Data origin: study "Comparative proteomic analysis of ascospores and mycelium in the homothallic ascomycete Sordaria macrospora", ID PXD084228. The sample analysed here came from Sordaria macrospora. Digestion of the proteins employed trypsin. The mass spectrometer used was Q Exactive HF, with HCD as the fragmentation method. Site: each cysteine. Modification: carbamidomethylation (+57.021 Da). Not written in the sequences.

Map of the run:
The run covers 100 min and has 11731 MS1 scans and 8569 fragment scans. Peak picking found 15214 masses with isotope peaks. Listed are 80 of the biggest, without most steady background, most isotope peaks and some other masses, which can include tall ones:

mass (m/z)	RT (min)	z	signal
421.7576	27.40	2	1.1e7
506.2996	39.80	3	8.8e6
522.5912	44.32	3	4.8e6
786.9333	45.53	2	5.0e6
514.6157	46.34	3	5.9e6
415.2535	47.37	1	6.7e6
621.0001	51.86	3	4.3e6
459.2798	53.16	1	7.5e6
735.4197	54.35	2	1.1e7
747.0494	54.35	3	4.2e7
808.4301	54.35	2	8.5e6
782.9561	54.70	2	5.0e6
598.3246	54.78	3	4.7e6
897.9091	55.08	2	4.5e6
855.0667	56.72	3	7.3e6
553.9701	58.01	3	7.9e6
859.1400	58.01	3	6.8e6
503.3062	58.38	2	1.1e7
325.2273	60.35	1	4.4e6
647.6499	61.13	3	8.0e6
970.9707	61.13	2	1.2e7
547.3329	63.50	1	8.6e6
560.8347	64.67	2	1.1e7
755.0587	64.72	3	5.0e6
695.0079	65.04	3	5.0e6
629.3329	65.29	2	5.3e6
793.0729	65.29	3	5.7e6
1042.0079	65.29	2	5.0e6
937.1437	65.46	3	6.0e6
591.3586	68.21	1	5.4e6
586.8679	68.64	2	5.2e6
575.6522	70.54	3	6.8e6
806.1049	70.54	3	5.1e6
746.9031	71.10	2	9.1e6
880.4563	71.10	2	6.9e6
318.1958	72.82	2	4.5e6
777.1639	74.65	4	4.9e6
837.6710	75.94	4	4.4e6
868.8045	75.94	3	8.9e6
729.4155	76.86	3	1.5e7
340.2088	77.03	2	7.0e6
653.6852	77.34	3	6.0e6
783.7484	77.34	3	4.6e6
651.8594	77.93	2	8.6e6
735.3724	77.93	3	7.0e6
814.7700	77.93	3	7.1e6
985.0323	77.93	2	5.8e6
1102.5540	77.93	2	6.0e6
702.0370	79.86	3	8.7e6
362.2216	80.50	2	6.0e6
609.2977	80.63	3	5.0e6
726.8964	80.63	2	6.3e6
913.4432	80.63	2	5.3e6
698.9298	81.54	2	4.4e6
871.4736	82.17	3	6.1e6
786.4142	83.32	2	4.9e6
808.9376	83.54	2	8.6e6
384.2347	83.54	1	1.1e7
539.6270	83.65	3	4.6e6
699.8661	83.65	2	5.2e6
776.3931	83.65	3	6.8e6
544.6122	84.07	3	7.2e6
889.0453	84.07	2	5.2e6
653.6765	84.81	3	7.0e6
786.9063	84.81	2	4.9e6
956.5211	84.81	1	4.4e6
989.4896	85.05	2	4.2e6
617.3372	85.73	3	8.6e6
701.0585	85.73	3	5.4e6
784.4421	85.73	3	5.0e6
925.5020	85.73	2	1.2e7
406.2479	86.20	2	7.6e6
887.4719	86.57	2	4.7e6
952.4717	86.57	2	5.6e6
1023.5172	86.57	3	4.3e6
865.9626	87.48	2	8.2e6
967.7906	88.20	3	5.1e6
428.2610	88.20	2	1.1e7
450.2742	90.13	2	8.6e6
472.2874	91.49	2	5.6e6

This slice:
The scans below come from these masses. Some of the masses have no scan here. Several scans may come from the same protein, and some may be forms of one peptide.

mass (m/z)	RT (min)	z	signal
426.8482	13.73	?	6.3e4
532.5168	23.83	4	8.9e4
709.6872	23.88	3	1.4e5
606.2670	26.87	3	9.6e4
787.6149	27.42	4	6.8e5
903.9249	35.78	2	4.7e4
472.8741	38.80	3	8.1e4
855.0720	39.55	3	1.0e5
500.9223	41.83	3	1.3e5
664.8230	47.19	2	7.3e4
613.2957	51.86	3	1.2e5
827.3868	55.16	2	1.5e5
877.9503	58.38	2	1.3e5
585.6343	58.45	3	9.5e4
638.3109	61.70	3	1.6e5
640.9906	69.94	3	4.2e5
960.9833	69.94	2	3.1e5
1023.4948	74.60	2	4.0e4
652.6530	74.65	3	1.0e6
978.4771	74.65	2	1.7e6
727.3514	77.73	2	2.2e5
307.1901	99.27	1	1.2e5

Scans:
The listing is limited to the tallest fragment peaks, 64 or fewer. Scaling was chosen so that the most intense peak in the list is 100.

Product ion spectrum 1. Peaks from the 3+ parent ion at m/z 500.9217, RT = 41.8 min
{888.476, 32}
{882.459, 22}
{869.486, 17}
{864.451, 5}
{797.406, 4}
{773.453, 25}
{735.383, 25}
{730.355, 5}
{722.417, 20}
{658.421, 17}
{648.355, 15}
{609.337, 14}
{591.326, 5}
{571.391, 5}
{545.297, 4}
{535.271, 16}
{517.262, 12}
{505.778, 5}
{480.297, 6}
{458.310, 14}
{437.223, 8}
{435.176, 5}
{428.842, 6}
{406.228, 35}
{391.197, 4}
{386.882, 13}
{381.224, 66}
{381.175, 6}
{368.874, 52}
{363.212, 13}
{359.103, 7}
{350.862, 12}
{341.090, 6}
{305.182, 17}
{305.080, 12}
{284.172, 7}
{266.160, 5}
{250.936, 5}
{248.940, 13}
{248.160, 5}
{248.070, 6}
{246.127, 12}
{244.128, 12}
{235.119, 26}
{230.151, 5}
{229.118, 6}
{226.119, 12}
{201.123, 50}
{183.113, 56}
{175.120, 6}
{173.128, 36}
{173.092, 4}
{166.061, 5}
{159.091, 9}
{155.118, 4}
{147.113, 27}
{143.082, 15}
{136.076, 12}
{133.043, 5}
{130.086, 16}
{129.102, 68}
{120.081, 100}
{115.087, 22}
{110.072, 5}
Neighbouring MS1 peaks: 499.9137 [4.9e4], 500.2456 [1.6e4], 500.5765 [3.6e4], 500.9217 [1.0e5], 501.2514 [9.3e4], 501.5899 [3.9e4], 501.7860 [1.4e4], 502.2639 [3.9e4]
Call: EVFDKFSLETGTK
Match probability: 99%
Protein: Rab GDP dissociation inhibitor (SMACR_01701, A0A8S9A132)
Annotation: 147.11: y1 | 248.16: y2 | 305.18: y3 | 406.23: y4 | 535.27: y5 | 648.36: y6 | 735.38: y7 | 882.46: y8 | 505.78: y9^2 | 229.12: b2 | 129.10: y1-18 | 130.09: y1-17 | 230.15: y2-18 | 517.26: y5-18 | 864.45: y8-18 | 201.12: a2 | 391.20: internal FDK | 120.08: imm. F

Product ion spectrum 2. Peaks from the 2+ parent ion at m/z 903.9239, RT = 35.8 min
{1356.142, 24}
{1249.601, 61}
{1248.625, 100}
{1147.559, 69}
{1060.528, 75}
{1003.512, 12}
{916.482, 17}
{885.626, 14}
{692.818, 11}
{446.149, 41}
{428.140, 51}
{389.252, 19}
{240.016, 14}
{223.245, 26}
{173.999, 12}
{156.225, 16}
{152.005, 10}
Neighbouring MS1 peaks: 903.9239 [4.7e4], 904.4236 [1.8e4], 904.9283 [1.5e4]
Call: DDNTLTSGSGEGGQVTLR
Match probability: 90%
Protein: D-3-phosphoglycerate dehydrogenase (SMACR_03452, A0A8S8ZXM4)
Annotation: 389.25: y3 | 916.48: y9 | 1003.51: y10 | 1060.53: y11 | 1147.56: y12 | 1248.63: y13 | 446.15: b4 | 428.14: b4-18

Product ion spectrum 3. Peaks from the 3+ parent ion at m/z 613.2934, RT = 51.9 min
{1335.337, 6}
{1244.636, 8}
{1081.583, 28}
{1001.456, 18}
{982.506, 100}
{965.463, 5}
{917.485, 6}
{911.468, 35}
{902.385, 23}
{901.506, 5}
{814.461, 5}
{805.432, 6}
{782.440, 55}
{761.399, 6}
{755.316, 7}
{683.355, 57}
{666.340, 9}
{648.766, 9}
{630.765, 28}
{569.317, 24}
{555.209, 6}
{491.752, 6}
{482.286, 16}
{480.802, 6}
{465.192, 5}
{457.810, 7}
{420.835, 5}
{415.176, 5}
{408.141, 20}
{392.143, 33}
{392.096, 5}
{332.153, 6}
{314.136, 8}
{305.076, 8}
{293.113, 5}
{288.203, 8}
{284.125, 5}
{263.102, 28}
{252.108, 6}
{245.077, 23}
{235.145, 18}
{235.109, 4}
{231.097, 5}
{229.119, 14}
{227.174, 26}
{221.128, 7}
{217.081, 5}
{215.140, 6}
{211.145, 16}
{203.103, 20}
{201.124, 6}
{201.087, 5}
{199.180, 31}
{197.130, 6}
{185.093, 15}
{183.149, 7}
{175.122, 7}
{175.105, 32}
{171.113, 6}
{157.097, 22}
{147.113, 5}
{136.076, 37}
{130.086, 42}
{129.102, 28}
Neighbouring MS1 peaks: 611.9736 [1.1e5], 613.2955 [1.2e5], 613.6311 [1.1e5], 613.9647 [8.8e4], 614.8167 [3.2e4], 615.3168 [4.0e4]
Call: TTFDEYVAEVNSGHLR
Match probability: 99%
Protein: V-type proton ATPase subunit H (SMACR_04272, A0A8S9A232)
Annotation: 175.12: y1 | 288.20: y2 | 482.29: y4 | 569.32: y5 | 683.36: y6 | 782.44: y7 | 911.47: y8 | 982.51: y9 | 491.75: y9^2 | 1081.58: y10 | 1244.64: y11 | 203.10: b2 | 465.19: b4 | 666.34: y6-17 | 965.46: y9-17 | 185.09: b2-18 | 175.11: a2 | 171.11: internal VA | 201.09: internal AE | 201.12: internal EV-28 | 217.08: internal DE-28 | 229.12: internal EV | 235.11: internal FD-28 | 245.08: internal DE | 263.10: internal FD | 293.11: internal EY | 392.14: internal FDE | 408.14: internal DEY | 555.21: internal FDEY | 136.08: imm. Y

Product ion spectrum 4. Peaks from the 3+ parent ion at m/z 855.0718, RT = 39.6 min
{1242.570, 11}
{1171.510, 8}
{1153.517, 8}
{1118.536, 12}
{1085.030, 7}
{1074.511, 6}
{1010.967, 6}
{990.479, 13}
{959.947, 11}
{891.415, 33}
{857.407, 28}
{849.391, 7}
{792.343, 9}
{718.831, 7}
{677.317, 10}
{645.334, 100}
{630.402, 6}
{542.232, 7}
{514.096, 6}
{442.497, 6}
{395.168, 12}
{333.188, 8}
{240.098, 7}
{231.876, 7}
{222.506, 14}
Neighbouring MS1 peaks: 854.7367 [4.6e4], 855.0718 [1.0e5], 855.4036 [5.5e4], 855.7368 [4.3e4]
Call: LAQEM(ox)SAQQAGGASVQVVDSAADASR
Match probability: 60%
Not ruled out: other 40%
Protein: 3-hydroxyisobutyrate dehydrogenase (SMACR_04681, A0A8S8ZUH6), if the peptide is right
Annotation: 333.19: y3 | 677.32: y7 | 792.34: y8 | 891.42: y9 | 990.48: y10 | 1118.54: y11 | 849.39: precursor-17^3

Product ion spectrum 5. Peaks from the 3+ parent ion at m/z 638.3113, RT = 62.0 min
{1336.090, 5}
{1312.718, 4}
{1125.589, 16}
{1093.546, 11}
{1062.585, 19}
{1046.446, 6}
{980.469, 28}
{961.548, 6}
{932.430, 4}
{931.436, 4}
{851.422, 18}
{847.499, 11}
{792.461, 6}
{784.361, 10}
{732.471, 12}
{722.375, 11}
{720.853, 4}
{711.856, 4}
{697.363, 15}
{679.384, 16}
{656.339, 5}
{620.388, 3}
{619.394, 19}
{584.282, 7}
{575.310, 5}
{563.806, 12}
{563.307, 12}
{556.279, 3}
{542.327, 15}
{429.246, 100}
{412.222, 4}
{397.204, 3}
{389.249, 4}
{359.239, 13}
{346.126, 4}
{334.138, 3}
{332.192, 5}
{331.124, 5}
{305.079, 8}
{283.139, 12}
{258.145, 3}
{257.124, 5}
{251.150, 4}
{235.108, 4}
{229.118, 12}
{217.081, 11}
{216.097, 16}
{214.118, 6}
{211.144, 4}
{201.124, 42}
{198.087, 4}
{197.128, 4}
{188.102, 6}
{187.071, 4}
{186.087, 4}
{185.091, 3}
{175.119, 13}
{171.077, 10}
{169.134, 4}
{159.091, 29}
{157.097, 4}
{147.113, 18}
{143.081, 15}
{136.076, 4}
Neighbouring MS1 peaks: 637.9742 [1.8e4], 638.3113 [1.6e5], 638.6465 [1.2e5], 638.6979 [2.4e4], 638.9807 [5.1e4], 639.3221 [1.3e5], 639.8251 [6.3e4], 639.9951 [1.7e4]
Call: AANTDEWGEFLHIPGQK
Match probability: 99%
Protein: Vacuolar protein sorting-associated protein 1 (SMACR_04485, A0A8S8ZX08)
Annotation: 147.11: y1 | 332.19: y3 | 429.25: y4 | 542.33: y5 | 679.38: y6 | 792.46: y7 | 1125.59: y10 | 563.31: y10^2 | 656.34: y11^2 | 143.08: b2 | 257.12: b3 | 258.15: y2-17 | 412.22: y4-17 | 711.86: y12-18^2 | 283.14: internal PGQ | 331.12: internal NTD | 334.14: internal GEF | 346.13: internal TDE | 159.09: imm. W | 563.81: y10^2 13C

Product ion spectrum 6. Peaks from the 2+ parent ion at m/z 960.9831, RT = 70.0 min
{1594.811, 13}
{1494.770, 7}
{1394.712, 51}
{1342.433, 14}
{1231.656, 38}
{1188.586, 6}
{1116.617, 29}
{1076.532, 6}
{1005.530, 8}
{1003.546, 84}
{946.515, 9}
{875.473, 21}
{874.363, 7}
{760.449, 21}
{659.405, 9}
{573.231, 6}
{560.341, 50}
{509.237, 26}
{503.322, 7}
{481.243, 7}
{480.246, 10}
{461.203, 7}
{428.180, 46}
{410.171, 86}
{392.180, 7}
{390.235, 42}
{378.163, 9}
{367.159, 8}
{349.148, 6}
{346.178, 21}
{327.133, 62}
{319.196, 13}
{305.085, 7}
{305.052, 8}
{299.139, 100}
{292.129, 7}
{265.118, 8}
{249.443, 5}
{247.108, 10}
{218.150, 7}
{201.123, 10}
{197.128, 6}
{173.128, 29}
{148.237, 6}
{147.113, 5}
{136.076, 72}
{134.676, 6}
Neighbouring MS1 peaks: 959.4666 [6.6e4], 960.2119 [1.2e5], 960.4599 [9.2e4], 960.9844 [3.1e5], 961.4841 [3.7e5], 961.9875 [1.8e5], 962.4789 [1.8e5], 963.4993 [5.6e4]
Call: YYTVYDLGADTVGIATAK
Match probability: 99%
Protein: Peptidase A1 domain-containing protein (SMACR_03712, A0A8S8ZYK3)
Annotation: 147.11: y1 | 218.15: y2 | 319.20: y3 | 390.24: y4 | 503.32: y5 | 560.34: y6 | 659.41: y7 | 760.45: y8 | 875.47: y9 | 946.52: y10 | 1003.55: y11 | 1116.62: y12 | 1231.66: y13 | 1394.71: y14 | 1594.81: y16 | 327.13: b2 | 428.18: b3 | 201.12: y2-17 | 410.17: b3-18 | 509.24: b4-18 | 299.14: a2 | 247.11: internal YT-18 | 265.12: internal YT | 378.16: internal VYD | 392.18: internal YDL | 136.08: imm. Y

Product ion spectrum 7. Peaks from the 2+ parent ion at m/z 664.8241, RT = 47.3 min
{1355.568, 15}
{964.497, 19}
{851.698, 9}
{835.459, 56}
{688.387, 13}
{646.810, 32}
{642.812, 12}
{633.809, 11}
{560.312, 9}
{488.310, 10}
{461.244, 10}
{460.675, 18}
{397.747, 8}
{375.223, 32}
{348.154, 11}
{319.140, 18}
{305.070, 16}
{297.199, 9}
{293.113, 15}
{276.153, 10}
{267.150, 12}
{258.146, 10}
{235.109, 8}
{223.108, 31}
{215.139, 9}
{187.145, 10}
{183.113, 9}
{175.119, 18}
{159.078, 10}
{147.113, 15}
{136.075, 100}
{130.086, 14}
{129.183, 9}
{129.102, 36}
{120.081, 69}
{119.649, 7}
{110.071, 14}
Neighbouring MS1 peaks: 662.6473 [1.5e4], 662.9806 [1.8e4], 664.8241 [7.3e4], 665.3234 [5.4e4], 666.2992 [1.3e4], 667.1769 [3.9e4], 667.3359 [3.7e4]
Call: GGSYEFAEIVEK
Match probability: 99%
Protein: GB1/RHD3-type G domain-containing protein (SEY1, A0A8S8ZF01)
Annotation: 147.11: y1 | 276.15: y2 | 375.22: y3 | 488.31: y4 | 688.39: y6 | 835.46: y7 | 964.50: y8 | 129.10: y1-18 | 130.09: y1-17 | 258.15: y2-18 | 293.11: internal YE | 348.15: internal EFA | 120.08: imm. F | 136.08: imm. Y

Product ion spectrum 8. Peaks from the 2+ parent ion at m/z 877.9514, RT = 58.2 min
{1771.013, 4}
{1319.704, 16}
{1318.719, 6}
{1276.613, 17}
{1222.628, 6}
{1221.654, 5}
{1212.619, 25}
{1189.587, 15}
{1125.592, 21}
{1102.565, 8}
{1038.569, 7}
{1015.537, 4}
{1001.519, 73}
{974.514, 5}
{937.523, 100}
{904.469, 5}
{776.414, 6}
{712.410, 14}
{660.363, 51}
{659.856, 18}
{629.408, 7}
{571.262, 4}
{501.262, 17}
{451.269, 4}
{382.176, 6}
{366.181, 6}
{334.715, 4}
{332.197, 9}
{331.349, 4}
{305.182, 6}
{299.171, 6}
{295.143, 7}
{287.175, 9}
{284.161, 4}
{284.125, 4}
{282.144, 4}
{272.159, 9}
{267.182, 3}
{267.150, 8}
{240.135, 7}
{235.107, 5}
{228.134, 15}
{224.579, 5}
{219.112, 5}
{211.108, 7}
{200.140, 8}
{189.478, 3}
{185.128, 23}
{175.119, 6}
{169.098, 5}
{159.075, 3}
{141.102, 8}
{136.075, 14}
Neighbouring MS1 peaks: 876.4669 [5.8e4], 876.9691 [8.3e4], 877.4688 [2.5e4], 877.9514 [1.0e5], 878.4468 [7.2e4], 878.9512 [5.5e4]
Call: IAFFSSTPQGGGVALM(ox)R
Match probability: 99%
Protein: Glycosyl transferase family 1 domain-containing protein (SMACR_05699, A0A8S8ZNX9)
Annotation: 175.12: y1 | 776.41: y8 | 904.47: y9 | 1001.52: y10 | 501.26: y10^2 | 1102.57: y11 | 1189.59: y12 | 185.13: b2 | 332.20: b3 | 712.41: y8-64 | 937.52: y10-64 | 1038.57: y11-64 | 228.13: internal GVA | 366.18: internal AFF | 382.18: internal FFS

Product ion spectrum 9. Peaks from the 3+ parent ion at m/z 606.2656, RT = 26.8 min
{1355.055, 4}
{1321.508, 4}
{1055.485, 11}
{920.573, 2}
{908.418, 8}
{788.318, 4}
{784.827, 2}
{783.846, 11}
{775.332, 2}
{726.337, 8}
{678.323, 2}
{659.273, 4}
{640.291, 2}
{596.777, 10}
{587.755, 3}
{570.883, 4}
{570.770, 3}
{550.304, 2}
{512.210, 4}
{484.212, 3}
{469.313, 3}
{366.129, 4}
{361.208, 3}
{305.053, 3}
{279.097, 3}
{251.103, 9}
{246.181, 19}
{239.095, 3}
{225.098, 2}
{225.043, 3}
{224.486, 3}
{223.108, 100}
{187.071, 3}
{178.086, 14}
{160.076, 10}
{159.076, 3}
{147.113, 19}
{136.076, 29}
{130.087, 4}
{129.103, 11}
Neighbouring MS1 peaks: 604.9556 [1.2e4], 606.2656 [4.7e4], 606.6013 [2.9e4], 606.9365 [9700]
Call: SYDATSHFETSTEDVK
Match probability: 99%
Protein: Rab GDP dissociation inhibitor (SMACR_01701, A0A8S9A132)
Annotation: 147.11: y1 | 246.18: y2 | 361.21: y3 | 678.32: y6 | 908.42: y8 | 1055.49: y9 | 596.78: y10^2 | 640.29: y11^2 | 726.34: y13^2 | 783.85: y14^2 | 251.10: b2 | 366.13: b3 | 129.10: y1-18 | 130.09: y1-17 | 775.33: y14-17^2 | 223.11: a2 | 159.08: internal DA-28 | 187.07: internal DA | 225.10: internal SH | 279.10: internal YD | 136.08: imm. Y

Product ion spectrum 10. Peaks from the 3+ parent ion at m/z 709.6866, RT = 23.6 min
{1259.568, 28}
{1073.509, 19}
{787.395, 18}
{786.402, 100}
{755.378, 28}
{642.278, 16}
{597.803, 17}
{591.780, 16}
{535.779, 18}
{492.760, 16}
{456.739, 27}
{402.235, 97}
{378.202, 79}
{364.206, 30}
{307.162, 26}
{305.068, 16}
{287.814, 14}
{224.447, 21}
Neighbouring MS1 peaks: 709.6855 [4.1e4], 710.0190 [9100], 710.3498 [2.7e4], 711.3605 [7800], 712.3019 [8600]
Call: AAPHGAIHLADASEPATDGPTK
Match probability: 90%
Protein: PH domain-containing protein (SMACR_00211, A0A8S9A1B3)
Annotation: 402.24: y4 | 786.40: y8 | 1073.51: y11 | 1259.57: y13 | 378.20: b8^2 | 755.38: b16^2 | 597.80: b13-18^2

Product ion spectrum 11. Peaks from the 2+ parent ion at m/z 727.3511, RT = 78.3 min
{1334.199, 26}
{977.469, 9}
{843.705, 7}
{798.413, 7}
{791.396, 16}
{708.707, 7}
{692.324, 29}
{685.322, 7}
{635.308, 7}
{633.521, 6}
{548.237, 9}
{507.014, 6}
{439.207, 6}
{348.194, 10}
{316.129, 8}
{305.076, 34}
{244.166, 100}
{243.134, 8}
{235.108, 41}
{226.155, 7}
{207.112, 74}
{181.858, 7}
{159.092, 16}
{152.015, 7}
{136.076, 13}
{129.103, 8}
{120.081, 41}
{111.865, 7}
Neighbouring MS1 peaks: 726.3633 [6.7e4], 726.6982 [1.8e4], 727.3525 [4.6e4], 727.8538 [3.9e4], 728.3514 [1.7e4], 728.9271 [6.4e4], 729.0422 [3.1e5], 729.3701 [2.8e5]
Call: SFIEWVGEFDPK
Match probability: 99%
Protein: Rab GDP dissociation inhibitor (SMACR_01701, A0A8S9A132)
Annotation: 244.17: y2 | 635.31: y5 | 692.32: y6 | 791.40: y7 | 977.47: y8 | 235.11: b2 | 348.19: b3 | 129.10: y1-18 | 226.16: y2-18 | 207.11: a2 | 243.13: internal IE | 316.13: internal EW | 120.08: imm. F | 159.09: imm. W

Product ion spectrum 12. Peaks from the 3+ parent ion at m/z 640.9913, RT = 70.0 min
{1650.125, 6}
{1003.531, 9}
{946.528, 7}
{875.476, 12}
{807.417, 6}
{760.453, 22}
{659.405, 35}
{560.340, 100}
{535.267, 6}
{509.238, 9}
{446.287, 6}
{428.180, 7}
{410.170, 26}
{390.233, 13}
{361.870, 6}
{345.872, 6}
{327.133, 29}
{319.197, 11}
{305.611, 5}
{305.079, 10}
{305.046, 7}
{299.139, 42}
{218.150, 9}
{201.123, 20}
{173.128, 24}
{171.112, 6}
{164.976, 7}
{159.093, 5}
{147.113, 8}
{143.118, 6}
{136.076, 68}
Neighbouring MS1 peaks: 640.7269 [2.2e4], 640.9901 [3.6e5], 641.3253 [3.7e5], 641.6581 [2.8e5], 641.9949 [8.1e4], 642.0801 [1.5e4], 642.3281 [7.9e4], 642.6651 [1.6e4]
The same neutral mass as scan 6, in a different charge state and at about the same time. The peaks in common include scan 6's y3, y4, y6, y7, y8, y9, y10 and y11.
Call: YYTVYDLGADTVGIATAK
Match probability: 99%
Protein: Peptidase A1 domain-containing protein (SMACR_03712, A0A8S8ZYK3)
Annotation: 147.11: y1 | 218.15: y2 | 319.20: y3 | 390.23: y4 | 560.34: y6 | 659.41: y7 | 760.45: y8 | 875.48: y9 | 946.53: y10 | 1003.53: y11 | 327.13: b2 | 428.18: b3 | 201.12: y2-17 | 410.17: b3-18 | 509.24: b4-18 | 299.14: a2 | 143.12: internal LG-28 | 171.11: internal LG | 136.08: imm. Y

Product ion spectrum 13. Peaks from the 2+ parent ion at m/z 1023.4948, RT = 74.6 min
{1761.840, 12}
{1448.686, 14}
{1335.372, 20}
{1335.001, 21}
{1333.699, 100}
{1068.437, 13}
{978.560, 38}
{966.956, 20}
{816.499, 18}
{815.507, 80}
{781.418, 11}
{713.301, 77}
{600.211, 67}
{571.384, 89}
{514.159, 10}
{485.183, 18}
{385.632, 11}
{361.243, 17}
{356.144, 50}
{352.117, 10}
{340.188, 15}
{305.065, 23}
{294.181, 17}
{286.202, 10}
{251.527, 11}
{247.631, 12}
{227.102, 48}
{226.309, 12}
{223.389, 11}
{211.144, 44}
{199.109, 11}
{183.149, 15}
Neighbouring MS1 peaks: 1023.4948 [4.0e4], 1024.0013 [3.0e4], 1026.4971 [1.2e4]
Call: LPEEEDPEEYPFPLTLK
Match probability: 99%
Protein: Glycogen [starch] synthase (SMACR_06646, A0A8S8ZZL8)
Annotation: 361.24: y3 | 571.38: y5 | 815.51: y7 | 978.56: y8 | 1333.70: y11 | 966.96: y16^2 | 211.14: b2 | 340.19: b3 | 713.30: b6 | 1068.44: b9 | 183.15: a2 | 199.11: internal PE-28 | 227.10: internal PE | 356.14: internal PEE | 600.21: internal PEEED

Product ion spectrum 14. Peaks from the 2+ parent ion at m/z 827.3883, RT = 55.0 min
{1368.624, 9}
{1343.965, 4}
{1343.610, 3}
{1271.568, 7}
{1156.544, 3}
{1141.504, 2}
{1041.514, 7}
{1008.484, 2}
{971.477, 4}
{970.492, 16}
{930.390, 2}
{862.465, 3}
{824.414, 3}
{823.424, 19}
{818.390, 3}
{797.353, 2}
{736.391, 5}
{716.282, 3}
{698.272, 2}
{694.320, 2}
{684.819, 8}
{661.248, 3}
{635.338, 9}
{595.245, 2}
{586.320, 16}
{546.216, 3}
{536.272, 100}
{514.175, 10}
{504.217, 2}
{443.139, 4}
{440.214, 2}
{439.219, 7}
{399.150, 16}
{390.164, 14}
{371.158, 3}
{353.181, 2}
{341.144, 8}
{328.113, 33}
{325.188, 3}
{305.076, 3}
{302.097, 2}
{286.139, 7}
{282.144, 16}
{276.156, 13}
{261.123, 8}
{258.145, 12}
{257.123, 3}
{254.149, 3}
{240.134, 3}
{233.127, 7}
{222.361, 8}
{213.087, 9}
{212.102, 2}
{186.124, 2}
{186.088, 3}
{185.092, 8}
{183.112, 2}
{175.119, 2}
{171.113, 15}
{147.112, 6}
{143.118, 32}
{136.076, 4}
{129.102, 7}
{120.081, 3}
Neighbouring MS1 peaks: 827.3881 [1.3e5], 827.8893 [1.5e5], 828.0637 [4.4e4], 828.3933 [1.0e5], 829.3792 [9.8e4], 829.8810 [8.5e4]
Call: GIDPDDAFSTVPYEK
Match probability: 99%
Protein: Leukotriene A(4) hydrolase (SMACR_06601, A0A8S9A0U2)
Annotation: 147.11: y1 | 276.16: y2 | 439.22: y3 | 536.27: y4 | 635.34: y5 | 736.39: y6 | 823.42: y7 | 970.49: y8 | 1041.51: y9 | 1156.54: y10 | 1271.57: y11 | 1368.62: y12 | 684.82: y12^2 | 171.11: b2 | 286.14: b3 | 129.10: y1-18 | 595.25: b6-18 | 143.12: a2 | 258.15: a3 | 818.39: precursor-18^2 | 185.09: internal DP-28 | 213.09: internal DP | 233.13: internal PY-28 | 261.12: internal PY | 302.10: internal DDA | 328.11: internal DPD | 390.16: internal PYE | 399.15: internal PDDA | 443.14: internal DPDD | 546.22: internal PDDAF | 120.08: imm. F | 136.08: imm. Y

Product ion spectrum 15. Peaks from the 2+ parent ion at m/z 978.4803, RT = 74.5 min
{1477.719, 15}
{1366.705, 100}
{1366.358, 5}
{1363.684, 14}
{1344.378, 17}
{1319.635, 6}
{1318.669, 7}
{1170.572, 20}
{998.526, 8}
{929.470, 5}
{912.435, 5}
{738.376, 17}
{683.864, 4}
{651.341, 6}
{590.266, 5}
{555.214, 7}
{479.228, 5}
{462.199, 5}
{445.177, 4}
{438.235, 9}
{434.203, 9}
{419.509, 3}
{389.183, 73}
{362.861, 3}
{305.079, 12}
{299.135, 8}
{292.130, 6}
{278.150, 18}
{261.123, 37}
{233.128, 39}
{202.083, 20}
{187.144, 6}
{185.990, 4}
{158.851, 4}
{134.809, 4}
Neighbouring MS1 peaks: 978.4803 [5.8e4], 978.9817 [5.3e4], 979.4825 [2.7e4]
Call: SNPYQPVGDFLSNVGSFK
Match probability: 99%
Protein: homocitrate synthase (SMACR_00737, A0A8S8ZY16)
Annotation: 438.24: y4 | 651.34: y6 | 738.38: y7 | 998.53: y9 | 1170.57: y11 | 1366.71: y13 | 683.86: y13^2 | 202.08: b2 | 299.14: b3 | 462.20: b4 | 590.27: b5 | 1477.72: y14-17 | 445.18: b4-17 | 434.20: a4 | 233.13: internal PY-28 | 261.12: internal PY | 292.13: internal YQ | 389.18: internal PYQ

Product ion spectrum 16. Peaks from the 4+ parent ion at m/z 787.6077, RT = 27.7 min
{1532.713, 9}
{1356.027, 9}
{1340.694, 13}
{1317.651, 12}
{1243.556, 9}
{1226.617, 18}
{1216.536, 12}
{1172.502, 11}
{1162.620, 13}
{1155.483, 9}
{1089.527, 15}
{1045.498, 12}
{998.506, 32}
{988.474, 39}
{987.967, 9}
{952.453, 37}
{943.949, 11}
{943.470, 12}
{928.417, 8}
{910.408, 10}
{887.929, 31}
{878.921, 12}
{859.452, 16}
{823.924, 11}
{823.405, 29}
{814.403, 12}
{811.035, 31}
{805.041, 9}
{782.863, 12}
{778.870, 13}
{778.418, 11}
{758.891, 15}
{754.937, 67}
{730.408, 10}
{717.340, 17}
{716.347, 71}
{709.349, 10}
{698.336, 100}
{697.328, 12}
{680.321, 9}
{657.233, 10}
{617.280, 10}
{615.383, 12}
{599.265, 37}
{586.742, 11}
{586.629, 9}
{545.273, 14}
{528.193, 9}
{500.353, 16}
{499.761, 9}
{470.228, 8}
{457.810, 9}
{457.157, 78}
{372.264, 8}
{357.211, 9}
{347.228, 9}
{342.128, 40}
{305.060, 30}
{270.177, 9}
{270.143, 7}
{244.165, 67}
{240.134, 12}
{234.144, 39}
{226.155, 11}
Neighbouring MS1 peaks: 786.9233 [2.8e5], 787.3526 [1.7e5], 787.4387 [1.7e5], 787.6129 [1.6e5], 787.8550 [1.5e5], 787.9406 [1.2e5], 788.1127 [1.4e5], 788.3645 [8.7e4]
Call: no reliable match

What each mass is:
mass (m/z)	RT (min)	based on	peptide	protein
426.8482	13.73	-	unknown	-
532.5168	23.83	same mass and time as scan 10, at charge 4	AAPHGAIHLADASEPATDGPTK	PH domain-containing protein (A0A8S9A1B3)
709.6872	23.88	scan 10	AAPHGAIHLADASEPATDGPTK	PH domain-containing protein (A0A8S9A1B3)
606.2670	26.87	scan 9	SYDATSHFETSTEDVK	Rab GDP dissociation inhibitor (A0A8S9A132)
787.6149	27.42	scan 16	unknown	-
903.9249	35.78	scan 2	DDNTLTSGSGEGGQVTLR	D-3-phosphoglycerate dehydrogenase (A0A8S8ZXM4)
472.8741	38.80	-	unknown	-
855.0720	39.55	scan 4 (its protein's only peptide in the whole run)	LAQEM(ox)SAQQAGGASVQVVDSAADASR (uncertain)	3-hydroxyisobutyrate dehydrogenase (A0A8S8ZUH6), if the peptide is right (rests on one peptide)
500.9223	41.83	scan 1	EVFDKFSLETGTK	Rab GDP dissociation inhibitor (A0A8S9A132)
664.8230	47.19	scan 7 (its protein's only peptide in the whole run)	GGSYEFAEIVEK	SEY1 (rests on one peptide)
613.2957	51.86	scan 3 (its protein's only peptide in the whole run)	TTFDEYVAEVNSGHLR	V-type proton ATPase subunit H (A0A8S9A232) (rests on one peptide)
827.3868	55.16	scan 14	GIDPDDAFSTVPYEK	Leukotriene A(4) hydrolase (A0A8S9A0U2)
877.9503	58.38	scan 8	IAFFSSTPQGGGVALM(ox)R	Glycosyl transferase family 1 domain-containing protein (A0A8S8ZNX9)
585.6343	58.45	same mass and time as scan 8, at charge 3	IAFFSSTPQGGGVALM(ox)R	Glycosyl transferase family 1 domain-containing protein (A0A8S8ZNX9)
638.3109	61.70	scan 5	AANTDEWGEFLHIPGQK	Vacuolar protein sorting-associated protein 1 (A0A8S8ZX08)
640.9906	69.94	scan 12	YYTVYDLGADTVGIATAK	Peptidase A1 domain-containing protein (A0A8S8ZYK3)
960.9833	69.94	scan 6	YYTVYDLGADTVGIATAK	Peptidase A1 domain-containing protein (A0A8S8ZYK3)
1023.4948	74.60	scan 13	LPEEEDPEEYPFPLTLK	Glycogen [starch] synthase (A0A8S8ZZL8)
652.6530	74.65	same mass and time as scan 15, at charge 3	SNPYQPVGDFLSNVGSFK	homocitrate synthase (A0A8S8ZY16)
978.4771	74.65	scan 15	SNPYQPVGDFLSNVGSFK	homocitrate synthase (A0A8S8ZY16)
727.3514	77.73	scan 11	SFIEWVGEFDPK	Rab GDP dissociation inhibitor (A0A8S9A132)
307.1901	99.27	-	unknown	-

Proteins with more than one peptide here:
- Scans 1, 9 and 11: 3 peptides of Rab GDP dissociation inhibitor (SMACR_01701, A0A8S9A132). These scans cover residues 152-163, 180-192 and 425-440 of its 465 residues.